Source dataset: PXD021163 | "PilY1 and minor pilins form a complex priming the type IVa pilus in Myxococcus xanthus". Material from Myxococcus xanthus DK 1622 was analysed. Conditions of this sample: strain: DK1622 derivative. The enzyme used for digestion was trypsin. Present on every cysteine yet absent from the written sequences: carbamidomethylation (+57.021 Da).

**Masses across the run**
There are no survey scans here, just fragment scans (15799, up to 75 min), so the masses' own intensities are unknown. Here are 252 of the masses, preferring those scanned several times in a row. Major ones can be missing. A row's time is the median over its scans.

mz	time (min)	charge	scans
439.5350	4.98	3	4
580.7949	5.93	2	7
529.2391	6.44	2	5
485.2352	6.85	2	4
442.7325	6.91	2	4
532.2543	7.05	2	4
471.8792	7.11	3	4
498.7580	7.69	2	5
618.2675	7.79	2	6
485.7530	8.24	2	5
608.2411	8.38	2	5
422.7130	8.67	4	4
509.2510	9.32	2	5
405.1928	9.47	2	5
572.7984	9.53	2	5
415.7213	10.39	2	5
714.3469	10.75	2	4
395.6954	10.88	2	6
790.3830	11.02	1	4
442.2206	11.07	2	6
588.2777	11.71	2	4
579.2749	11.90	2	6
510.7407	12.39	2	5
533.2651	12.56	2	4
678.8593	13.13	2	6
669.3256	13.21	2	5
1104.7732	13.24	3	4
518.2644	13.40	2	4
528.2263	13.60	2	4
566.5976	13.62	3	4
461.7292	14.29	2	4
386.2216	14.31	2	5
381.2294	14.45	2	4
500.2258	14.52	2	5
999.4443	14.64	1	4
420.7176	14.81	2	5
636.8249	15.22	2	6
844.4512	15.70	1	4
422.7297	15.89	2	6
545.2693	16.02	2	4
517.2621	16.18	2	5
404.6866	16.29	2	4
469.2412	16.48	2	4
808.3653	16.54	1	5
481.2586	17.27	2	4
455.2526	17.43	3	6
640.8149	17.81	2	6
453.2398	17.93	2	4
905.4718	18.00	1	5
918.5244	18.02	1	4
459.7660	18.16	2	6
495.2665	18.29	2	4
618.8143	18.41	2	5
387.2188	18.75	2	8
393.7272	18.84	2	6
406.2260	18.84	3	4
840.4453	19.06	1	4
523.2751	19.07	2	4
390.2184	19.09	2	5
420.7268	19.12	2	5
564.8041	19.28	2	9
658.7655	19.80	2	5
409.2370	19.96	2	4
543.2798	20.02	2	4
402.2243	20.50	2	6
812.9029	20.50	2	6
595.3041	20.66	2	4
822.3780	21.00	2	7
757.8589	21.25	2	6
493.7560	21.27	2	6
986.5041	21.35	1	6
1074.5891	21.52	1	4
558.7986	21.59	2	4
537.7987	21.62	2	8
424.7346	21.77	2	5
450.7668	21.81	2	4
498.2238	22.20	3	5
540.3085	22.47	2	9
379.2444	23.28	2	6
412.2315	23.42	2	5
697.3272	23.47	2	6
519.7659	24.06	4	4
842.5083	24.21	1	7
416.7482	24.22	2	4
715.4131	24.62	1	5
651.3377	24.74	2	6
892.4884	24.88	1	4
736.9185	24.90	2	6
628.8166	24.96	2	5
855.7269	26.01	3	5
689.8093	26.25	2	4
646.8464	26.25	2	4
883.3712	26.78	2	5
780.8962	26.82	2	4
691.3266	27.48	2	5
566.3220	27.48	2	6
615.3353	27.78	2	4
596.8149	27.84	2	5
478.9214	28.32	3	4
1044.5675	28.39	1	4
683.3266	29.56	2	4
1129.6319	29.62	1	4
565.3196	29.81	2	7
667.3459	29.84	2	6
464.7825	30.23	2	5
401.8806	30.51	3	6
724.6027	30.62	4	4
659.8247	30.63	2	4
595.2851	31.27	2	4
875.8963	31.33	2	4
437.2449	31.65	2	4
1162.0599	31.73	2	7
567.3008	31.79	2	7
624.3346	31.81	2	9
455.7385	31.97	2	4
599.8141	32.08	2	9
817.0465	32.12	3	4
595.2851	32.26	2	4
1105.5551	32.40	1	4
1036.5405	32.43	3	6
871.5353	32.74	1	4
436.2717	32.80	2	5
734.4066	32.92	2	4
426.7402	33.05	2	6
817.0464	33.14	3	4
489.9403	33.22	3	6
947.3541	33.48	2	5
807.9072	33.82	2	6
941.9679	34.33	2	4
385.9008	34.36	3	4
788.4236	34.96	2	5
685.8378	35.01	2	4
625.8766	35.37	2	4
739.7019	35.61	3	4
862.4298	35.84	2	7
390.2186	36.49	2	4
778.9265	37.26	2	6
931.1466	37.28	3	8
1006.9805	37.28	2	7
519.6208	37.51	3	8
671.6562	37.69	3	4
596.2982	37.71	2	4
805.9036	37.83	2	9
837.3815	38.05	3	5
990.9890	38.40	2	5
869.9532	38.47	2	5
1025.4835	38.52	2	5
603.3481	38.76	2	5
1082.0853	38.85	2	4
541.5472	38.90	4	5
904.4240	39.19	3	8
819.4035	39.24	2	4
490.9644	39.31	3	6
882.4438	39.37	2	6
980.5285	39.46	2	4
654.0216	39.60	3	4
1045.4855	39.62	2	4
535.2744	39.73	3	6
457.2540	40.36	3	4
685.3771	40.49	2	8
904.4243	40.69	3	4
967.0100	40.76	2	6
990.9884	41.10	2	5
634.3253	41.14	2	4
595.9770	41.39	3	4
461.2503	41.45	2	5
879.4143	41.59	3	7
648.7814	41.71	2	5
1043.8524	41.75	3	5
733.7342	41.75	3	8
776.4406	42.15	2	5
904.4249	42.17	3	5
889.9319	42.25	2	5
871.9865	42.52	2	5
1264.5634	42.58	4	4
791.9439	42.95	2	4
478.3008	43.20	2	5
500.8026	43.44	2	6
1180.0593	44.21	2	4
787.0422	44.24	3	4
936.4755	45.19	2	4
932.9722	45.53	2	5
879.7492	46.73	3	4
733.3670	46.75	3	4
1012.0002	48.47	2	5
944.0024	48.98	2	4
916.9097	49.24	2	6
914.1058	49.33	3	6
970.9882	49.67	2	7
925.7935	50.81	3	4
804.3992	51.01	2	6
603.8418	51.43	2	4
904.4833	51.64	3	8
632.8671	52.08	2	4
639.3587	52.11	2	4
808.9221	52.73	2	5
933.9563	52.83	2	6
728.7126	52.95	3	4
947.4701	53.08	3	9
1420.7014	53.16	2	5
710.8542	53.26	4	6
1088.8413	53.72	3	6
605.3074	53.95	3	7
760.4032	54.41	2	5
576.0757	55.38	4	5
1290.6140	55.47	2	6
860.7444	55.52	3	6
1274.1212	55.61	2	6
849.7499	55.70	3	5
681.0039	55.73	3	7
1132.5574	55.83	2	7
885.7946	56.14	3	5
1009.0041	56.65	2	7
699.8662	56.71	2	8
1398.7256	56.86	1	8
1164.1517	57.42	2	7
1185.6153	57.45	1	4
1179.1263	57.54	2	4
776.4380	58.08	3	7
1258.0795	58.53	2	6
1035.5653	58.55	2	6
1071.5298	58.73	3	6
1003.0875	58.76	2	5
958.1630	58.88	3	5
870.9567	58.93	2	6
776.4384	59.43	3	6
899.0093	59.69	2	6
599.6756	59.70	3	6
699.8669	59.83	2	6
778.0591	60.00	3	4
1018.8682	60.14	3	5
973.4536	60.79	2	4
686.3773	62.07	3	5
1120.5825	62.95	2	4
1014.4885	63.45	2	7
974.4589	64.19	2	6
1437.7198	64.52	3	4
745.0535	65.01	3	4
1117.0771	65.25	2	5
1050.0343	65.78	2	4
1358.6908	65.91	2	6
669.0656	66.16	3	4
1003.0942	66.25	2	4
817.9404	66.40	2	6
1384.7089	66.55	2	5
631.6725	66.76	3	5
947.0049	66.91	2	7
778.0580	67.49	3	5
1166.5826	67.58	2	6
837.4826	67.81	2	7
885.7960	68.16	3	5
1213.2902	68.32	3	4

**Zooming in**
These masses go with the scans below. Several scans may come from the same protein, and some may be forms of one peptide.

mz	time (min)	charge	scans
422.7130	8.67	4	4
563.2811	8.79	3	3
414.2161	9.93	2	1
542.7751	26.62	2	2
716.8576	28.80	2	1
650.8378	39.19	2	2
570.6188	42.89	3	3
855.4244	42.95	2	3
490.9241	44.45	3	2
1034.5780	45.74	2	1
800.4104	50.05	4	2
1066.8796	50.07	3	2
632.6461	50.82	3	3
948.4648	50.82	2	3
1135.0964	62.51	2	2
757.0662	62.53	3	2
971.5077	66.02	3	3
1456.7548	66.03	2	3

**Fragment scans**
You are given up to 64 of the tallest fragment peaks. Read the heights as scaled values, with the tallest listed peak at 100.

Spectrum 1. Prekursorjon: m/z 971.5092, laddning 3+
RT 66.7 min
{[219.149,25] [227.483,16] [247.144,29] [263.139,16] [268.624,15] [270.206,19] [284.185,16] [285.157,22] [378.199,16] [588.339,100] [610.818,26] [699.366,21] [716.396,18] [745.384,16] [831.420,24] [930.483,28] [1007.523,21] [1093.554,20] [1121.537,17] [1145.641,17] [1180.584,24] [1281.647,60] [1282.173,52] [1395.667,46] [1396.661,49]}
Match: FVAQDYIAVNVALINTSYVDQPLGSSK
Confidence: fairly high, 90%
Protein: Outer membrane beta-barrel domain-containing protein (MXAN_2539, Q1D9B5)
Annotation: y6+ 588.339, y12+ 1281.647, y13+ M+1 1396.661, y13+ 1395.667, b2+ 247.144, y9+ 930.483, a2+ 219.149, y8+ 831.420, y11+ 1180.584, internal AVN 285.157, y7-NH3+ 699.366, b9+ 1007.523, y10+ 1093.554, y7+ 716.396, y4+ 378.199, internal YV 263.139

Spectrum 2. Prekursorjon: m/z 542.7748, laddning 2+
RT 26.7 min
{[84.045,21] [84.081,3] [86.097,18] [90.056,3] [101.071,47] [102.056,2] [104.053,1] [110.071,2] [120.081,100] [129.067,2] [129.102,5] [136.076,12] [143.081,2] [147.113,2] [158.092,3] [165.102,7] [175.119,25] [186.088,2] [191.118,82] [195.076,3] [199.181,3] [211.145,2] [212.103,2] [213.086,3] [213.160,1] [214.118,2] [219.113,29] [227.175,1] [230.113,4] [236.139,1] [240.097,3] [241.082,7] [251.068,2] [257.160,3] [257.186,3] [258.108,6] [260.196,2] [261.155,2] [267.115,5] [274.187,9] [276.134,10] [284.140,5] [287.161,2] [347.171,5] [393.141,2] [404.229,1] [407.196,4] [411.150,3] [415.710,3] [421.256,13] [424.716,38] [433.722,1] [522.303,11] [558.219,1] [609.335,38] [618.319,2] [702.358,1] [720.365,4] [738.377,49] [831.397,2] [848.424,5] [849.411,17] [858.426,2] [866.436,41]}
Match: AFQESTFVR
Confidence: high, 99%
Protein: Hydrolase, alpha/beta fold family (MXAN_0201, Q1DFU0)
Annotation: imm(F) 120.081, a2+ 191.118, y6+ 738.377, imm(Q) 101.071, y7+ 866.436, y5+ 609.335, y7-H2O++ 424.716, b2+ 219.113, y1+ 175.119, imm(E-H2O) 84.045, y7-NH3+ 849.411, y3+ 421.256, y4+ 522.303, internal FQ 276.134, y2+ 274.187, internal QE 258.108, b3+ 347.171, y7-H2O+ 848.424, y6-H2O+ 720.365, internal QE-CO 230.113, internal QE-H2O 240.097, y2-NH3+ 257.160, y1-NH3+ 158.092, imm(E) 102.056, y3-NH3+ 404.229, y7++ 433.722

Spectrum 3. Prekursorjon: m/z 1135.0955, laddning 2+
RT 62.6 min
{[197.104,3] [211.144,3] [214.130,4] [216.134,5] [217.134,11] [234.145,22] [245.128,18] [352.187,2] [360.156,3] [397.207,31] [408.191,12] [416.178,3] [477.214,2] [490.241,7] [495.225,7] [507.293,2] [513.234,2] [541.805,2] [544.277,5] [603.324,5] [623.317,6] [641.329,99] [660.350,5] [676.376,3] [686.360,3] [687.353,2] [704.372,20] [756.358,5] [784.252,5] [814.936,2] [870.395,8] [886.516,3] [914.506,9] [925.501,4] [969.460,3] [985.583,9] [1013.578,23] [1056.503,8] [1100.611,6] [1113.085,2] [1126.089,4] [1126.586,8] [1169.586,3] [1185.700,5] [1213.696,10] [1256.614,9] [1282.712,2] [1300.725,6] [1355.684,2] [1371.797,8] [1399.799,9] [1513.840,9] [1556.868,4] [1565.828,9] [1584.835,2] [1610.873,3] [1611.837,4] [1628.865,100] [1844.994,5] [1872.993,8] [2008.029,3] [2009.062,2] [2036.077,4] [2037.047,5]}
Match: GRFELTPLVSLSVNDPFYSK
Confidence: high, 99%
Protein: Outer membrane beta-barrel domain-containing protein (MXAN_2539, Q1D9B5)
Annotation: b15+ 1628.865, y5+ 641.329, y3+ 397.207, b9+ 1013.578, y2+ 234.145, b6+ 704.372, internal PF 245.128, internal PFY 408.191, internal PF-CO 217.134, b11+ 1213.696, y11+ 1256.614, b14+ 1513.840, b13+ 1399.799, b8+ 914.506, a9+ 985.583, y14+ 1565.828, prec-NH3++ 1126.586, y9+ 1056.503, a13+ 1371.797, b17+ 1872.993, y7+ 870.395, b4+ 490.241, internal PFYS 495.225, b10+ 1100.611, b12+ 1300.725, y5-H2O+ 623.317, y4+ 544.277, y6+ 756.358, b5+ 603.324, a11+ 1185.700, a17+ 1844.994, y2-H2O+ 216.134, prec-H2O++ 1126.089, b15-NH3+ 1611.837, b2+ 214.130, b2-NH3+ 197.104, a8+ 886.516, b6-H2O+ 686.360, y10+ 1169.586, a6+ 676.376, internal SVND 416.178, y8+ 969.460, internal DPF 360.156, internal PL 211.144, b12-H2O+ 1282.712, b6-NH3+ 687.353, y12+ 1355.684, b10-H2O++ 541.805, b15++ 814.936

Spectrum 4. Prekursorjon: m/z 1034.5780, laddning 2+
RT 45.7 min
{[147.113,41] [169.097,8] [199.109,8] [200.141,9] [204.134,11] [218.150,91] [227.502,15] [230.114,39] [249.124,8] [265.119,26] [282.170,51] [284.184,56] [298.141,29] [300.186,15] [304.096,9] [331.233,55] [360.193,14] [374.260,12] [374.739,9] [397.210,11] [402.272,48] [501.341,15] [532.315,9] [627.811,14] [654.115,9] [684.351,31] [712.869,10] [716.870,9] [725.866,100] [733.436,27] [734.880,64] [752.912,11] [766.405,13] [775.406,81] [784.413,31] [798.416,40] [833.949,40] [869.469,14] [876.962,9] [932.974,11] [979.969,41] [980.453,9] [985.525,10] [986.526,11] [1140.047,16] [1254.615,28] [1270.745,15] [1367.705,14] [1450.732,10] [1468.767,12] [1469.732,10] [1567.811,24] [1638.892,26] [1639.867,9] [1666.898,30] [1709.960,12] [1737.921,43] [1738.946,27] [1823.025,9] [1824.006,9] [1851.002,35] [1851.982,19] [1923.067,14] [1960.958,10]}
Match: YTLTYRPSGSGALTVVALAK
Confidence: high, 99%
Protein: Lipoprotein (MXAN_2277, Q1DA25)
Annotation: b14-H2O++ 725.866, y2+ 218.150, b15-H2O++ 775.406, b14++ 734.880, y3+ 331.233, y4+ 402.272, b17+ 1737.921, y1+ 147.113, b16++ 833.949, b6+ 798.416, b18+ 1851.002, b13++ 684.351, b15++ 784.413, b16+ 1666.898, b12+ 1254.615, a16+ 1638.892, b2+ 265.119, b15+ 1567.811, y14+ 1270.745, y5+ 501.341, b12++ 627.811, b3-H2O+ 360.193, b17++ 869.469, b13+ 1367.705, b14+ 1468.767, b14-H2O+ 1450.732, y2-H2O+ 200.141

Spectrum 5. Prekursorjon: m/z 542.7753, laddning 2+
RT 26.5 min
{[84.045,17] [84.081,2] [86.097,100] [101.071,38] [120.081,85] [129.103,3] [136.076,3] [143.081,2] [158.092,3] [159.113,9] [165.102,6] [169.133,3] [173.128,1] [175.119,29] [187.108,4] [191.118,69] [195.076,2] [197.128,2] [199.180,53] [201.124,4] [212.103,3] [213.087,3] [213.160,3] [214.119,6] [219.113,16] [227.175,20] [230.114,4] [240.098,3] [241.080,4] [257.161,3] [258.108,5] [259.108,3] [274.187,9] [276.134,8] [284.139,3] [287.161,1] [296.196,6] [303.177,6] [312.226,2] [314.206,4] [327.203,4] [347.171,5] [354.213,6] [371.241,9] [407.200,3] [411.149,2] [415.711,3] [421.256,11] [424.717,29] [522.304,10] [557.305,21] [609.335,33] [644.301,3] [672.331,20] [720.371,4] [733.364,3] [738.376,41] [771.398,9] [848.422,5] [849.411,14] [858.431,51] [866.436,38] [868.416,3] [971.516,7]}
The same precursor as scan 2 and at about the same time. The peaks in common include scan 2's b3+, y1+, y2+, y3+, y4+, y5+, y6+ and y7+.
Match: AFQESTFVR
Confidence: high, 99%
Protein: Hydrolase, alpha/beta fold family (MXAN_0201, Q1DFU0)
Annotation: imm(F) 120.081, a2+ 191.118, y6+ 738.376, imm(Q) 101.071, y7+ 866.436, y5+ 609.335, y7-H2O++ 424.717, y1+ 175.119, imm(E-H2O) 84.045, b2+ 219.113, y7-NH3+ 849.411, y3+ 421.256, y4+ 522.304, y2+ 274.187, internal FQ 276.134, internal QE 258.108, b3+ 347.171, y7-H2O+ 848.422, internal QE-CO 230.114, y6-H2O+ 720.371, y2-NH3+ 257.161, internal QE-H2O 240.098, y1-NH3+ 158.092

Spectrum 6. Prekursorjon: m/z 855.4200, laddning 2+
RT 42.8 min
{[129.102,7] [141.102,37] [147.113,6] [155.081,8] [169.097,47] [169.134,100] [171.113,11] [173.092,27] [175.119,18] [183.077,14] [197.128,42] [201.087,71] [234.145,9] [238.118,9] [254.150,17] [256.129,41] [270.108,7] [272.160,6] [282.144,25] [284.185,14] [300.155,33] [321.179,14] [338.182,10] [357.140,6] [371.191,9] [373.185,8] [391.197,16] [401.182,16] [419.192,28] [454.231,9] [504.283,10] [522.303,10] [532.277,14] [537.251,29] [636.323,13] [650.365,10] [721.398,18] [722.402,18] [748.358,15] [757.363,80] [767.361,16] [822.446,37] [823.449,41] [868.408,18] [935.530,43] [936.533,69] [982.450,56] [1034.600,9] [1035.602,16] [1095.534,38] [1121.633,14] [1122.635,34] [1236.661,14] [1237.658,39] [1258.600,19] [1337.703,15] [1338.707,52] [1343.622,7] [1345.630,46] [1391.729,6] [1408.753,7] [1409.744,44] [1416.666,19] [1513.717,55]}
Match: PVPASYINTMVSESSK
Confidence: high, 99%
Protein: Hydrolase, alpha/beta fold family (MXAN_0201, Q1DFU0)
Annotation: a2+ 169.134, y14++ 757.363, y9+ 982.450, y14+ 1513.717, y12+ 1345.630, b2+ 197.128, internal PAS 256.129, y10+ 1095.534, y5+ 537.251, internal PASY 419.192, y11+ 1258.600, y13+ 1416.666, y8+ 868.408, y7+ 767.361, internal YIN 391.197, y14-H2O++ 748.358, y3+ 321.179, internal PASYI 532.277, y6+ 636.323, internal PAS-H2O 238.118, y2+ 234.145, y1-H2O+ 129.102, y1+ 147.113

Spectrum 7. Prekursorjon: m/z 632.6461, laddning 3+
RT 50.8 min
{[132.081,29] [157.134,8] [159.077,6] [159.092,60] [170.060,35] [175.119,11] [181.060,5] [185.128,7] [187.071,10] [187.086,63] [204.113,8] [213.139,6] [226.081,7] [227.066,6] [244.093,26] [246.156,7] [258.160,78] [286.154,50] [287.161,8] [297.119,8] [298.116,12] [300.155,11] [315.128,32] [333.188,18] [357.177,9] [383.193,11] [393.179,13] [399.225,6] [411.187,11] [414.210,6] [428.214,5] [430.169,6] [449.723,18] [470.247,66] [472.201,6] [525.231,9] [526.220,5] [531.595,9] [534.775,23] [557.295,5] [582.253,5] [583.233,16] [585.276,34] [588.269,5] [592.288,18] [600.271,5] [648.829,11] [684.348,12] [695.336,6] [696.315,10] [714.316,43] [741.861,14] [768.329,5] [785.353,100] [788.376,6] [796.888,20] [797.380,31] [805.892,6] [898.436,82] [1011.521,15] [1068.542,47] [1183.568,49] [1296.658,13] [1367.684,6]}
Match: VWQDALDGLLAEDHSAR
Confidence: high, 99%
Protein: Hydrolase, alpha/beta fold family (MXAN_0201, Q1DFU0)
Annotation: y7+ 785.353, y8+ 898.436, a2+ 258.160, y4+ 470.247, imm(W) 159.092, b2+ 286.154, y11+ 1183.568, y10+ 1068.542, y6+ 714.316, y5+ 585.276, internal QDA 315.128, y15-NH3++ 797.380, internal QD 244.093, y10++ 534.775, y15-H2O++ 796.888, y8++ 449.723, y3+ 333.188, y11++ 592.288, y9+ 1011.521, y14++ 741.861, y7++ 393.179, y12+ 1296.658, y13++ 684.348, y12++ 648.829, internal DAL 300.155, y1+ 175.119, internal DA 187.071, internal ALDG 357.177, internal AL-CO 157.134, internal AL 185.128, y2+ 246.156, y15++ 805.892, y13+ 1367.684, internal LDGL 399.225, internal SA 159.077, b3+ 414.210, internal WQD 430.169, b5+ 600.271, internal QDAL 428.214, y7-NH3+ 768.329

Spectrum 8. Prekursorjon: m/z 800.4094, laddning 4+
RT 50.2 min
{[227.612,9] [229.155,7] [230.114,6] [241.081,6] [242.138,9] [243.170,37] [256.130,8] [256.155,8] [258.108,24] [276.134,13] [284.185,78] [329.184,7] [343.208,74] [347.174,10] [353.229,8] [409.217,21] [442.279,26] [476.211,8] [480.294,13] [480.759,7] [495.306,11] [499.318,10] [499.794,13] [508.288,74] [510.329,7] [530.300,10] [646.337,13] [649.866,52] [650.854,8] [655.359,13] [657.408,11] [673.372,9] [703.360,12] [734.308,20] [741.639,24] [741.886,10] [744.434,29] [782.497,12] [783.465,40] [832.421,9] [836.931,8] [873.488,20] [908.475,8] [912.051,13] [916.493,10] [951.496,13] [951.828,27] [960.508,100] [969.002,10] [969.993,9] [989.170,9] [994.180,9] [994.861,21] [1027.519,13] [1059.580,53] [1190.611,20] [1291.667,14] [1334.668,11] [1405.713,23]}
Match: AFQESTFVRPVPASYINTMVSESSKVPAR
Confidence: high, 99%
Protein: Hydrolase, alpha/beta fold family (MXAN_0201, Q1DFU0)
Annotation: y9+ 960.508, y3+ 343.208, y10+ 1059.580, y7+ 744.434, y26+++ M+1 951.828, y4+ 442.279, internal QE 258.108, y13+ 1405.713, y11+ 1190.611, y8+ 873.488, y12+ 1291.667, internal FQ 276.134, y12++ 646.337, y26+++ 951.496, y13++ 703.360, y6+ 657.408, b3+ 347.174, y10++ 530.300, y18++ 969.002, y27+++ 994.180, b15-NH3++ 832.421, y25+++ 908.475, internal VRP 353.229, b4+ 476.211, internal PAS 256.130, y9++ 480.759, internal INT 329.184, internal QE-CO 230.114

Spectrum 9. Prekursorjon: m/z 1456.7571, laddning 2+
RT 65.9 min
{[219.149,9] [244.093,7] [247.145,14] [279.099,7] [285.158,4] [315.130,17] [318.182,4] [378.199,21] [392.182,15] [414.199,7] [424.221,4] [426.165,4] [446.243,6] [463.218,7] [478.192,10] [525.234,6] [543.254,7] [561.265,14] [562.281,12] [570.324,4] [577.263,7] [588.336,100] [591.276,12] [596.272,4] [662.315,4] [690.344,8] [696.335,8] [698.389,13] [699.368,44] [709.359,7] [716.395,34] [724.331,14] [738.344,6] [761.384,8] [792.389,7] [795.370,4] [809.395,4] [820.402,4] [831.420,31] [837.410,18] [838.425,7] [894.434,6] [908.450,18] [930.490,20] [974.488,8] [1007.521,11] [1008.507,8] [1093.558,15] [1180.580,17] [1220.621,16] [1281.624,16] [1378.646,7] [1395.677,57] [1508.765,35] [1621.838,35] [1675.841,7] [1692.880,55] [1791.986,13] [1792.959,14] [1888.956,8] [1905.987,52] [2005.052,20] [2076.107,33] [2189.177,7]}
Same neutral mass as scan 1, in a different charge state. The peaks in common include that scan's y6+, y7+, y8+, y9+, y10+, y11+, y12+ and y13+.
Match: FVAQDYIAVNVALINTSYVDQPLGSSK
Confidence: high, 99%
Protein: Outer membrane beta-barrel domain-containing protein (MXAN_2539, Q1D9B5)
Annotation: y6+ 588.336, y13+ 1395.677, y16+ 1692.880, y18+ 1905.987, y7-NH3+ 699.368, y14+ 1508.765, y15+ 1621.838, y7+ 716.395, y20+ 2076.107, y8+ 831.420, y4+ 378.199, y9+ 930.490, y19+ 2005.052, b7+ 837.410, b8+ 908.450, y11+ 1180.580, internal AQD 315.130, y12+ 1281.624, b11+ 1220.621, internal DYI 392.182, y10+ 1093.558, b5+ 561.265, b6+ 724.331, b2+ 247.145, y7-H2O+ 698.389, b9+ 1007.521, internal AQDY 478.192, a2+ 219.149, a6+ 696.335, y18-NH3+ 1888.956, y21+ 2189.177, internal QD 244.093, y16-NH3+ 1675.841, y13-NH3+ 1378.646, b5-H2O+ 543.254, internal DY 279.099, internal DYIA 463.218, internal VAQD 414.199, y16-NH3++ 838.425, b4+ 446.243, b3+ 318.182, internal AVN 285.158, y6-H2O+ 570.324

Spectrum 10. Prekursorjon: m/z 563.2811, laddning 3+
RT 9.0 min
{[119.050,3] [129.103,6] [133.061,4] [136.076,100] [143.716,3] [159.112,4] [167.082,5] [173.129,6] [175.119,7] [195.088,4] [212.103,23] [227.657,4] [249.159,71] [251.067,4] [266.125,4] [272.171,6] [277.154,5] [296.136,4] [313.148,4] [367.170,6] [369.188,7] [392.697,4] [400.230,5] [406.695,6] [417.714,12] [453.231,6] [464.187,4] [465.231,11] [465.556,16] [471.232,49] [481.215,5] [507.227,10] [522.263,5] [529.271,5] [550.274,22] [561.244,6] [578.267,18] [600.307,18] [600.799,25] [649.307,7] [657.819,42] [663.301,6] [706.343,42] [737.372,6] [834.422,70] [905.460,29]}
Match: LYPNTGHAPHAEQPR
Confidence: high, 99%
Protein: Hydrolase, alpha/beta fold family (MXAN_0201, Q1DFU0)
Annotation: imm(Y) 136.076, a2+ 249.159, y7+ 834.422, y13+++ 471.232, y12++ 657.819, y13++ 706.343, y8+ 905.460, y11++ 600.799, internal PN 212.103, y10++ 550.274, y5+ 600.307, internal PNTGHA 578.267, y7++ 417.714, internal PNTGH 507.227, y12-NH3++ 649.307, y6++ 369.188, y1+ 175.119, y2+ 272.171, internal TGHA 367.170, y8++ 453.231, y6+ 737.372, b2+ 277.154, y3+ 400.230, y4+ 529.271, internal PNT 313.148, internal GH 195.088, internal TGH 296.136, internal GHA 266.125

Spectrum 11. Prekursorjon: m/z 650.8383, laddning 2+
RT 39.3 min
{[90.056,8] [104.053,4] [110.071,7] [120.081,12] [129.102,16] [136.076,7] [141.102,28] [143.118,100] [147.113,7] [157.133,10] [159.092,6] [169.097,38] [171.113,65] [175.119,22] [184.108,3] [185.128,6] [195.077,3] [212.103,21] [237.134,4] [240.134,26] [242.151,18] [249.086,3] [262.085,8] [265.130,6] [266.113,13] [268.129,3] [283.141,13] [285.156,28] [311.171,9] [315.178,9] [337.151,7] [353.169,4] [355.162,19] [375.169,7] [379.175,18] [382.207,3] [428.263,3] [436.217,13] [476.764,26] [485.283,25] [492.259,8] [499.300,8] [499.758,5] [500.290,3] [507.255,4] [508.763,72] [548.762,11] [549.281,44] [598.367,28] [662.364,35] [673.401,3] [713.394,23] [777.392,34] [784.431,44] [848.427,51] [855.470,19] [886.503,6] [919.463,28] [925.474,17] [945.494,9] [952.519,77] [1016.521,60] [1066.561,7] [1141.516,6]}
Match: GLNPAADLGLGM(ox)R
Confidence: high, 99%
Protein: Outer membrane beta-barrel domain-containing protein (MXAN_2539, Q1D9B5)
Annotation: a2+ 143.118, y10-CH4SO+ 952.519, y10++ 508.763, b2+ 171.113, y10+ 1016.521, y8+ 848.427, y8-CH4SO+ 784.431, y5+ 549.281, internal PA 169.097, y6+ 662.364, y7+ 777.392, b3+ 285.156, y9+ 919.463, internal PA-CO 141.102, y6-CH4SO+ 598.367, internal PAA 240.134, y10-CH4SO++ 476.764, y5-CH4SO+ 485.283, y7-CH4SO+ 713.394, y1+ 175.119, internal NP 212.103, internal PAAD 355.162, y9-CH4SO+ 855.470, y3+ 379.175, b5-NH3+ 436.217, internal NPA 283.141, y3-CH4SO+ 315.178, y4+ 492.259, internal GLGM(ox) 375.169, y11-CH4SO+ 1066.561, y10-H2O++ 499.758, imm(M) 104.053, b6-NH3+ 507.255, y4-CH4SO+ 428.263, internal NP-CO 184.108, b4+ 382.207, b3-NH3+ 268.129

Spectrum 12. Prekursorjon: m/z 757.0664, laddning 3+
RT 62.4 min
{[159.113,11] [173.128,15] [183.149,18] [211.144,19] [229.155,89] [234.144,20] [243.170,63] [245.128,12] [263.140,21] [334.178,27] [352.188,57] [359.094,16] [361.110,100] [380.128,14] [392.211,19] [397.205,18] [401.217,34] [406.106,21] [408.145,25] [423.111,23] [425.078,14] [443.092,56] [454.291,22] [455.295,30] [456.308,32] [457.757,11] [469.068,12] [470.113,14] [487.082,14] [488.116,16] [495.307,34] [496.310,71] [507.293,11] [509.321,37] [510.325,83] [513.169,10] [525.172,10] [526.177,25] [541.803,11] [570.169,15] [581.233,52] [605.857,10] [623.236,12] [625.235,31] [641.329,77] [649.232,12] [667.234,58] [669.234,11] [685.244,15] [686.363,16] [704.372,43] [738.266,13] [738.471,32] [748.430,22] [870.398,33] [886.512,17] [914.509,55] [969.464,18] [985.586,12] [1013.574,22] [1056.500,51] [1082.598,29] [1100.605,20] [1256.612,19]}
The same neutral mass as scan 3, at another charge and at about the same time. Shared peaks include scan 3's b10+, y2+, y3+, y5+, y7+, y8+, y9+ and y11+.
Match: GRFELTPLVSLSVNDPFYSK
Confidence: high, 99%
Protein: Outer membrane beta-barrel domain-containing protein (MXAN_2539, Q1D9B5)
Annotation: internal PLVSL 510.325, y5+ 641.329, b8+ 914.509, y9+ 1056.500, b6+ 704.372, b7++ 401.217, y7+ 870.398, b10-H2O+ 1082.598, b9+ 1013.574, b10+ 1100.605, y2+ 234.144, b7-H2O++ 392.211, y11+ 1256.612, y8+ 969.464, y3+ 397.205, a8+ 886.512, b6-H2O+ 686.363, a9+ 985.586, b9++ 507.293, b8++ 457.757, b10-H2O++ 541.803

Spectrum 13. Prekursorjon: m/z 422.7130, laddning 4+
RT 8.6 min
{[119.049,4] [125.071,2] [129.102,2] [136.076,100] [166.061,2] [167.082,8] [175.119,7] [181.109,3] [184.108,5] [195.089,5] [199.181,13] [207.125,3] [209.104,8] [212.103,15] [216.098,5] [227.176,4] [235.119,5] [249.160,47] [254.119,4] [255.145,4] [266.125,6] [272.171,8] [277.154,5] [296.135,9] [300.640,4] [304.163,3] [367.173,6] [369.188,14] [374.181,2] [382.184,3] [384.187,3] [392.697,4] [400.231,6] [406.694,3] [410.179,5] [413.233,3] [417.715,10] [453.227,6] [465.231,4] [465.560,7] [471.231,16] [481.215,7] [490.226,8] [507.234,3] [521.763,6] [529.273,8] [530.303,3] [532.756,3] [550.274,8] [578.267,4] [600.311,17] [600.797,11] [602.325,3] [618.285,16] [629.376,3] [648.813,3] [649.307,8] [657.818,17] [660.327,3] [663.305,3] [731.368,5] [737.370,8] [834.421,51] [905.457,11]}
The same neutral mass as scan 10, at another charge and at about the same time. Shared peaks include scan 10's y6++, y7+, y7++, y8+, y10++, y11++, y12++ and y13+++.
Match: LYPNTGHAPHAEQPR
Confidence: high, 99%
Protein: Hydrolase, alpha/beta fold family (MXAN_0201, Q1DFU0)
Annotation: imm(Y) 136.076, y7+ 834.421, a2+ 249.160, y5+ 600.311, y12++ 657.818, y13+++ 471.231, internal PN 212.103, y6++ 369.188, y8+ 905.457, y11++ 600.797, y7++ 417.715, internal TGH 296.135, y12-NH3++ 649.307, y2+ 272.171, y10++ 550.274, y4+ 529.273, internal HA 209.104, y6+ 737.370, y1+ 175.119, internal GHA 266.125, internal TGHA 367.173, y3+ 400.231, y9++ 521.763, internal PN-CO 184.108, internal GH 195.089, internal NTGH 410.179, internal NT 216.098, internal PH 235.119, b2+ 277.154, y2-NH3+ 255.145, internal PNTGHA 578.267, y12-H2O++ 648.813, internal PH-CO 207.125, internal HA-CO 181.109, internal PNTGH 507.234

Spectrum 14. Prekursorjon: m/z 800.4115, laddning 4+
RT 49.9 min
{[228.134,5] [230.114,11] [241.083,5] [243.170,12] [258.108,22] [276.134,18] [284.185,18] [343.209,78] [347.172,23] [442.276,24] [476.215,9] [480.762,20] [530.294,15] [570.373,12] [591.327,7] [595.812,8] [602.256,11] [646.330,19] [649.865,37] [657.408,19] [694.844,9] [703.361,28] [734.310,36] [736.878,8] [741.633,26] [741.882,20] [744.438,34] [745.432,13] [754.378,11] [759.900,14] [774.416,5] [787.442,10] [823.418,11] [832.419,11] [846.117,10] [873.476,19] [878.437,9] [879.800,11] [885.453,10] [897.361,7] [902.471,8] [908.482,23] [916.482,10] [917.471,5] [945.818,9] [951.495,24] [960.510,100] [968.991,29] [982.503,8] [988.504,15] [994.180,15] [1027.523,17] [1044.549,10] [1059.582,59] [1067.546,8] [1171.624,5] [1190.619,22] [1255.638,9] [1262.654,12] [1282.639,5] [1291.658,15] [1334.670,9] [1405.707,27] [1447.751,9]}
Same precursor as scan 8 and at about the same time. Shared peaks include scan 8's y12+, y12++, y13+, y13++, y18++, y25+++, y26+++ and y27+++.
Match: AFQESTFVRPVPASYINTMVSESSKVPAR
Confidence: high, 99%
Protein: Hydrolase, alpha/beta fold family (MXAN_0201, Q1DFU0)
Annotation: y9+ 960.510, y3+ 343.209, y10+ 1059.582, y7+ 744.438, y18++ 968.991, y13++ 703.361, y13+ 1405.707, y26+++ 951.495, y4+ 442.276, b3+ 347.172, y25+++ 908.482, y11+ 1190.619, internal QE 258.108, y9++ 480.762, y12++ 646.330, y8+ 873.476, y6+ 657.408, internal FQ 276.134, y12+ 1291.658, y10++ 530.294, y27+++ 994.180, y14++ 759.900, b11+ 1262.654, y5+ 570.373, internal QE-CO 230.114, b15-NH3++ 832.419, b4+ 476.215, y13-NH3++ 694.844, y11++ 595.812, internal IN 228.134

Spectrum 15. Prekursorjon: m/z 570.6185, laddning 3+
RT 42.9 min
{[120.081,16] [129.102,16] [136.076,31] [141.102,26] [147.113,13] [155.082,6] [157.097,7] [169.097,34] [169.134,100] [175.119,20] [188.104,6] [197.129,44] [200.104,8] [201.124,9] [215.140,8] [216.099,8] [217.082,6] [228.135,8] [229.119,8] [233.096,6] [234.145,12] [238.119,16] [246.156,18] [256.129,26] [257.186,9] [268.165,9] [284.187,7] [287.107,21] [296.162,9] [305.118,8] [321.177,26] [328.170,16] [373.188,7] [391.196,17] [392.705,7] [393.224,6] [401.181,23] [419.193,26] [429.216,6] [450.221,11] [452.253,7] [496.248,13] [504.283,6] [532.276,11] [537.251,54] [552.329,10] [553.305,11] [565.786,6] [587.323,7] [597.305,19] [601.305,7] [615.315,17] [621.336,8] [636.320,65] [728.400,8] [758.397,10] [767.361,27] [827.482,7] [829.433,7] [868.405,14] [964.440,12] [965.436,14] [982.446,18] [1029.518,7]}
Same neutral mass as scan 6, in a different charge state and at about the same time. Shared peaks include that scan's y1+, y2+, y3+, y5+, y6+, y7+, y8+ and y9+.
Match: PVPASYINTMVSESSK
Confidence: high, 99%
Protein: Hydrolase, alpha/beta fold family (MXAN_0201, Q1DFU0)
Annotation: a2+ 169.134, y6+ 636.320, y5+ 537.251, b2+ 197.129, internal PA 169.097, imm(Y) 136.076, y7+ 767.361, internal PA-CO 141.102, y3+ 321.177, internal PASY 419.193, internal PAS 256.129, b6-H2O+ 597.305, y9+ 982.446, b6+ 615.315, internal YIN 391.196, y1-H2O+ 129.102, internal PAS-H2O 238.119, y9-H2O+ M+1 965.436, y8+ 868.405, y1+ 147.113, y9-H2O+ 964.440, y2+ 234.145, internal PASYI 532.276, y4+ 450.221, internal VPA 268.165, internal IN 228.135, internal NT 216.099, b7+ 728.400, a6+ 587.323, b5+ 452.253, internal SE 217.082, internal NT-CO 188.104, internal TM 233.096

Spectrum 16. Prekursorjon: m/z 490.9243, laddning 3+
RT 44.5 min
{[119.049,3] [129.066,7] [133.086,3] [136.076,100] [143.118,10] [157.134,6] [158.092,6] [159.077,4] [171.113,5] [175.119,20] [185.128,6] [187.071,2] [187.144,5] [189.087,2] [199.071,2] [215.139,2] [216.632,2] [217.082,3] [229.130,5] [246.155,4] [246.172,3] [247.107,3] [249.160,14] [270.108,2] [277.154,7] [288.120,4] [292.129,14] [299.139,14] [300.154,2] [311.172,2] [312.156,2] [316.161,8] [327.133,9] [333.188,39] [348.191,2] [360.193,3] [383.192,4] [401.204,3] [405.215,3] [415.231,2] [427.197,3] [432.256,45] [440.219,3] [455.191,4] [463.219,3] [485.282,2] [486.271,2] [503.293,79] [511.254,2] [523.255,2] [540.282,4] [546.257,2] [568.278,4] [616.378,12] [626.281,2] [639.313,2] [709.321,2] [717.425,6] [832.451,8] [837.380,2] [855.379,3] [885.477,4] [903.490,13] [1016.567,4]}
Match: GAYYLADTLAVSAR
Confidence: high, 99%
Protein: Outer membrane beta-barrel domain-containing protein (MXAN_2539, Q1D9B5)
Annotation: imm(Y) 136.076, y5+ 503.293, y4+ 432.256, y3+ 333.188, y1+ 175.119, internal YL-CO 249.160, internal YY-CO 299.139, b3+ 292.129, y9+ 903.490, y6+ 616.378, internal AV-CO 143.118, internal YY 327.133, y8+ 832.451, y3-NH3+ 316.161, internal YL 277.154, b2+ 129.066, y1-NH3+ 158.092, y7+ 717.425, internal LA-CO 157.134, internal LA 185.128, internal AV 171.113, internal TL-CO 187.144, y2-NH3+ 229.130, b4+ 455.191, a5+ 540.282, internal SA 159.077, y10+ 1016.567, y2+ 246.155, y9-H2O+ 885.477, internal ADT 288.120, b5+ 568.278, a4+ 427.197, internal LADT 401.204, internal YYL 440.219, internal DT 217.082, internal YLAD 463.219, internal ADT-H2O 270.108, b6+ 639.313, y4-NH3+ 415.231, internal AD 187.071, b8-H2O+ 837.380, internal LAD 300.154, internal TL 215.139, internal DT-CO 189.087, y5-NH3+ 486.271, internal DT-H2O 199.071, y4++ 216.632, internal AYYL 511.254, y5-H2O+ 485.282, internal YLA 348.191

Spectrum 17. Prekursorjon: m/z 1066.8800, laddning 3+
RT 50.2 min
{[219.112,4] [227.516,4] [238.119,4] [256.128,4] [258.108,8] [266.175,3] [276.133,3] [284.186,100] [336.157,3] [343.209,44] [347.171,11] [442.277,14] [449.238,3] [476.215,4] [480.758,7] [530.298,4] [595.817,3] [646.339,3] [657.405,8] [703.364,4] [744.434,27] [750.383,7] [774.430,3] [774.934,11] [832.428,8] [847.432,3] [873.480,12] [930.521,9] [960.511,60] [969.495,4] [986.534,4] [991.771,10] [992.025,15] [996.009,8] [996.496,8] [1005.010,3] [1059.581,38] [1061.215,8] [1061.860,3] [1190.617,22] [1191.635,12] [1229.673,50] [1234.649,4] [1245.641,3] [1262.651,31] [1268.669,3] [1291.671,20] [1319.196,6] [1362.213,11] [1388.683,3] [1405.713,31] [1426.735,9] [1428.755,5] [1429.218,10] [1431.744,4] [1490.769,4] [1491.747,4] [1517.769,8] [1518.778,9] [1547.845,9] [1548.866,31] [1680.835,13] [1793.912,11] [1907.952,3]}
Same neutral mass as scan 14, in a different charge state and at about the same time. The peaks in common include scan 14's y10+, y10++, y11+, y11++, y12+, y12++, y13+ and y13++.
Match: AFQESTFVRPVPASYINTMVSESSKVPAR
Confidence: high, 99%
Protein: Hydrolase, alpha/beta fold family (MXAN_0201, Q1DFU0)
Annotation: y9+ 960.511, y3+ 343.209, y10+ 1059.581, b11+ 1262.651, y13+ 1405.713, y7+ 744.434, y11+ 1190.617, y12+ 1291.671, y4+ 442.277, b15+ 1680.835, y8+ 873.480, y25++ 1362.213, b16+ 1793.912, b3+ 347.171, y14+ 1518.778, y26++ 1426.735, b14+ 1517.769, internal QE 258.108, prec-NH3+++ 1061.215, b18-NH3++ 996.496, y15-H2O++ 832.428, y6+ 657.405, b18-H2O++ 996.009, b14-H2O++ 750.383, y9++ 480.758, y27++ 1490.769, y10++ 530.298, b4+ 476.215, y13++ 703.364, internal PAS-H2O 238.119, internal PAS 256.128, b2+ 219.112, y12++ 646.339, y13-NH3+ 1388.683, internal STF 336.157, b18++ 1005.010, internal FQ 276.133, b11-NH3+ 1245.641, b17+ 1907.952, y11++ 595.817

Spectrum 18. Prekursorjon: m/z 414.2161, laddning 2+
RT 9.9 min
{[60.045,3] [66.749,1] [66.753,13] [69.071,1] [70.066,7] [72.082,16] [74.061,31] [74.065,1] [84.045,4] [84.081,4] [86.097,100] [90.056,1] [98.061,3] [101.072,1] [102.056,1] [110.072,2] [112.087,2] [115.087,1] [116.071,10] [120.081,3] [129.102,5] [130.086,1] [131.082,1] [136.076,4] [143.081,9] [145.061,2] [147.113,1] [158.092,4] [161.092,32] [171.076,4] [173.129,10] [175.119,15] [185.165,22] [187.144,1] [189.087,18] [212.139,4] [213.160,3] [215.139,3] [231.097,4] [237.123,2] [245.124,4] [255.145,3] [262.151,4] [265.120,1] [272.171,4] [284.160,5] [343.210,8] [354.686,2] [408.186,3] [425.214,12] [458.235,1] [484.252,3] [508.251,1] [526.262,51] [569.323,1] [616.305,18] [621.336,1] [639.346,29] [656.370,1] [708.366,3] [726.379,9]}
Match: TSITYSR
Confidence: high, 99%
Protein: Uncharacterized protein (MXAN_1612, Q1DBV9)
Annotation: imm(L/I) 86.097, y4+ 526.262, a2+ 161.092, a1+ 74.061, y5+ 639.346, b2+ 189.087, y1+ 175.119, y3+ 425.214, y6+ 726.379, b3-H2O+ 284.160, y2-NH3+ 245.124, y2+ 262.151, imm(Y) 136.076, b2-H2O+ 171.076, y1-NH3+ 158.092, y6-H2O+ 708.366, internal IT 215.139, y3-NH3+ 408.186, imm(S) 60.045, imm(R-NH3) 112.087, y6-H2O++ 354.686, internal TY-CO 237.123, internal TY 265.120, y4-H2O+ 508.251, internal IT-CO 187.144, y5-H2O+ 621.336

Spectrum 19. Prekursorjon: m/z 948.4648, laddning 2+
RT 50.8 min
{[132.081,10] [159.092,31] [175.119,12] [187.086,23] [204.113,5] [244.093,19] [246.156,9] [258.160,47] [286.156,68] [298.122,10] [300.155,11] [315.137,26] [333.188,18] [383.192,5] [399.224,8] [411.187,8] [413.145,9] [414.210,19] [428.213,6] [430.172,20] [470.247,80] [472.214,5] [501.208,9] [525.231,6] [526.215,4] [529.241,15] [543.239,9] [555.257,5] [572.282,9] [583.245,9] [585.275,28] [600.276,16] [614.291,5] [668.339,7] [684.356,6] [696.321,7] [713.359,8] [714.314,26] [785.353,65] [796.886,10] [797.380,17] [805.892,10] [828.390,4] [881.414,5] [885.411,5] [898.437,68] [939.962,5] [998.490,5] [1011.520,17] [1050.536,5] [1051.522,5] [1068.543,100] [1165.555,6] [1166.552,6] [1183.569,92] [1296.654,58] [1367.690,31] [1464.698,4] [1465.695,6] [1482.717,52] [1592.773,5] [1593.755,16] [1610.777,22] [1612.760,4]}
Same neutral mass as scan 7, at another charge and at about the same time. Recurring here: scan 7's y8+, y9+, y10+, y11+, y12+, y13+, y13++ and y15++.
Match: VWQDALDGLLAEDHSAR
Confidence: high, 99%
Protein: Hydrolase, alpha/beta fold family (MXAN_0201, Q1DFU0)
Annotation: y10+ 1068.543, y11+ 1183.569, y4+ 470.247, y8+ 898.437, b2+ 286.156, y7+ 785.353, y12+ 1296.654, y14+ 1482.717, a2+ 258.160, imm(W) 159.092, y13+ 1367.690, y5+ 585.275, y6+ 714.314, y15+ 1610.777, internal WQD 430.172, internal QD 244.093, b3+ 414.210, y3+ 333.188, y9+ 1011.520, y15-NH3++ 797.380, b5+ 600.276, y15-NH3+ 1593.755, b4+ 529.241, y1+ 175.119, internal DAL 300.155, y15-H2O++ 796.886, y15++ 805.892, internal WQDA 501.208, a5+ 572.282, y2+ 246.156, b5-NH3+ 583.245, b6+ 713.359, internal LDGL 399.224, y11-NH3+ 1166.552, y11-H2O+ 1165.555, y13++ 684.356, y14-NH3+ 1465.695, internal QDAL 428.213, y8-NH3+ 881.414, b9+ 998.490, y10-H2O+ 1050.536, y15-H2O+ 1592.773, b8+ 885.411, y10-NH3+ 1051.522, y14-H2O+ 1464.698, b7+ 828.390

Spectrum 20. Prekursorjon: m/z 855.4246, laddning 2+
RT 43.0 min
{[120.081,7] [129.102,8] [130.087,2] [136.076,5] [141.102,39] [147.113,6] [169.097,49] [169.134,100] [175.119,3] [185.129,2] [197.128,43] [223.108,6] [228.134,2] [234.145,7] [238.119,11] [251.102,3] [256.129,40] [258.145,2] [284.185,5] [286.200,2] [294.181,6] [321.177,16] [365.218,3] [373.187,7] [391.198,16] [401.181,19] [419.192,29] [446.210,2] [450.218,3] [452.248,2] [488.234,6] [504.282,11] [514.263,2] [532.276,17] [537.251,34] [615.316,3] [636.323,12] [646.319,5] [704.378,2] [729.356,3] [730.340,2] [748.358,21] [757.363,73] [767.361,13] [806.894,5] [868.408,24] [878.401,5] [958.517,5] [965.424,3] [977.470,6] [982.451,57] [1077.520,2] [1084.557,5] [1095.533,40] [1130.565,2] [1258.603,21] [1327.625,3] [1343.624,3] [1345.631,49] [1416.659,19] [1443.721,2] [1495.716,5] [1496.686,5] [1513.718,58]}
The same neutral mass as scan 15, in a different charge state and at about the same time. Shared peaks include that scan's y2+, y3+, y4+, y5+, y6+, y7+, y8+ and y9+.
Match: PVPASYINTMVSESSK
Confidence: high, 99%
Protein: Hydrolase, alpha/beta fold family (MXAN_0201, Q1DFU0)
Annotation: a2+ 169.134, y14++ 757.363, y14+ 1513.718, y9+ 982.451, y12+ 1345.631, internal PA 169.097, b2+ 197.128, internal PAS 256.129, y10+ 1095.533, internal PA-CO 141.102, y5+ 537.251, internal PASY 419.192, y8+ 868.408, y14-H2O++ 748.358, y11+ 1258.603, y13+ 1416.659, internal PASYI 532.276, internal YIN 391.198, y3+ 321.177, y7+ 767.361, y6+ 636.323, internal PAS-H2O 238.119, y1-H2O+ 129.102, y2+ 234.145, internal SY-CO 223.108, b3+ 294.181, y1+ 147.113, imm(Y) 136.076, y14-NH3+ 1496.686, y14-H2O+ 1495.716, y15++ 806.894, internal PASYIN 646.319, b4+ 365.218, y9-NH3+ 965.424, y4+ 450.218, y12-H2O+ 1327.625, b6+ 615.316, internal SY 251.102, y10-H2O+ 1077.520, y1-NH3+ 130.087, internal IN 228.134, b5+ 452.248

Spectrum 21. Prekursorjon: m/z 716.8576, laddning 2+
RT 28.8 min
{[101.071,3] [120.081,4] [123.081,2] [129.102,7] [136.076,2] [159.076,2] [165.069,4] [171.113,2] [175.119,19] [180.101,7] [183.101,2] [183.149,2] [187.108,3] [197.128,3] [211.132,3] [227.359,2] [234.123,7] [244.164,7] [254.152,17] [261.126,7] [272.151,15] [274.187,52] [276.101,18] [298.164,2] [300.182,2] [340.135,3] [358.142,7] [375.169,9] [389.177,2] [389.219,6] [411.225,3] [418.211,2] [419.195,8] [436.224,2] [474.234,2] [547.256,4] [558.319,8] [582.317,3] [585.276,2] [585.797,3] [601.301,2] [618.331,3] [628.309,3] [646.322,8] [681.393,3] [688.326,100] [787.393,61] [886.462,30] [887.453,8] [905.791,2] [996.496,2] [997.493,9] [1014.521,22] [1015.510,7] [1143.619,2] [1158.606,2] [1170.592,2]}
Match: ASLM(ox)QVVPSDDVR
Confidence: high, 99%
Protein: Outer membrane beta-barrel domain-containing protein (MXAN_2539, Q1D9B5)
Annotation: y6+ 688.326, y7+ 787.393, y2+ 274.187, y8+ 886.462, y9+ 1014.521, y1+ 175.119, internal M(ox)Q 276.101, b3-H2O+ 254.152, internal M(ox)QV 375.169, y9-NH3+ 997.493, b6+ 646.322, b4+ 419.195, internal LM(ox) 261.126, a3+ 244.164, b5+ 547.256, imm(Q) 101.071, b6-H2O+ 628.309, b7-CH4SO+ 681.393, internal VP 197.128, a6+ 618.331, internal M(ox)QVV 474.234, b2+ 159.076

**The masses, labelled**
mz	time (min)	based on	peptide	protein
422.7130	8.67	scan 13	LYPNTGHAPHAEQPR	Hydrolase, alpha/beta fold family (Q1DFU0)
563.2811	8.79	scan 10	LYPNTGHAPHAEQPR	Hydrolase, alpha/beta fold family (Q1DFU0)
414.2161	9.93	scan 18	TSITYSR	Uncharacterized protein (Q1DBV9)
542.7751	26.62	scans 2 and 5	AFQESTFVR	Hydrolase, alpha/beta fold family (Q1DFU0)
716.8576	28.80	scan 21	ASLM(ox)QVVPSDDVR	Outer membrane beta-barrel domain-containing protein (Q1D9B5)
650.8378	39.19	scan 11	GLNPAADLGLGM(ox)R	Outer membrane beta-barrel domain-containing protein (Q1D9B5)
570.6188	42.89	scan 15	PVPASYINTMVSESSK	Hydrolase, alpha/beta fold family (Q1DFU0)
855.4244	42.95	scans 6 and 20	PVPASYINTMVSESSK	Hydrolase, alpha/beta fold family (Q1DFU0)
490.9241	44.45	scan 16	GAYYLADTLAVSAR	Outer membrane beta-barrel domain-containing protein (Q1D9B5)
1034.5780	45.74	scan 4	YTLTYRPSGSGALTVVALAK	Lipoprotein (Q1DA25)
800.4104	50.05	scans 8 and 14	AFQESTFVRPVPASYINTMVSESSKVPAR	Hydrolase, alpha/beta fold family (Q1DFU0)
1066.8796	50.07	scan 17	AFQESTFVRPVPASYINTMVSESSKVPAR	Hydrolase, alpha/beta fold family (Q1DFU0)
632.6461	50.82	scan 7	VWQDALDGLLAEDHSAR	Hydrolase, alpha/beta fold family (Q1DFU0)
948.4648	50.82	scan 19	VWQDALDGLLAEDHSAR	Hydrolase, alpha/beta fold family (Q1DFU0)
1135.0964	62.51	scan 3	GRFELTPLVSLSVNDPFYSK	Outer membrane beta-barrel domain-containing protein (Q1D9B5)
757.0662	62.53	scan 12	GRFELTPLVSLSVNDPFYSK	Outer membrane beta-barrel domain-containing protein (Q1D9B5)
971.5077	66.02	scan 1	FVAQDYIAVNVALINTSYVDQPLGSSK	Outer membrane beta-barrel domain-containing protein (Q1D9B5)
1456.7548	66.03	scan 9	FVAQDYIAVNVALINTSYVDQPLGSSK	Outer membrane beta-barrel domain-containing protein (Q1D9B5)

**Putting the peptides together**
- Scans 1, 3, 9, 11, 12, 16 and 21: 5 peptides of Outer membrane beta-barrel domain-containing protein (MXAN_2539, Q1D9B5). These scans cover residues 94-113, 120-146 and 209-248 of its 275 residues.
- Scans 2, 5, 6, 7, 8, 10, 13, 14, 15, 17, 19 and 20: 5 peptides of Hydrolase, alpha/beta fold family (MXAN_0201, Q1DFU0). These scans cover residues 201-246 and 284-298 of its 314 residues.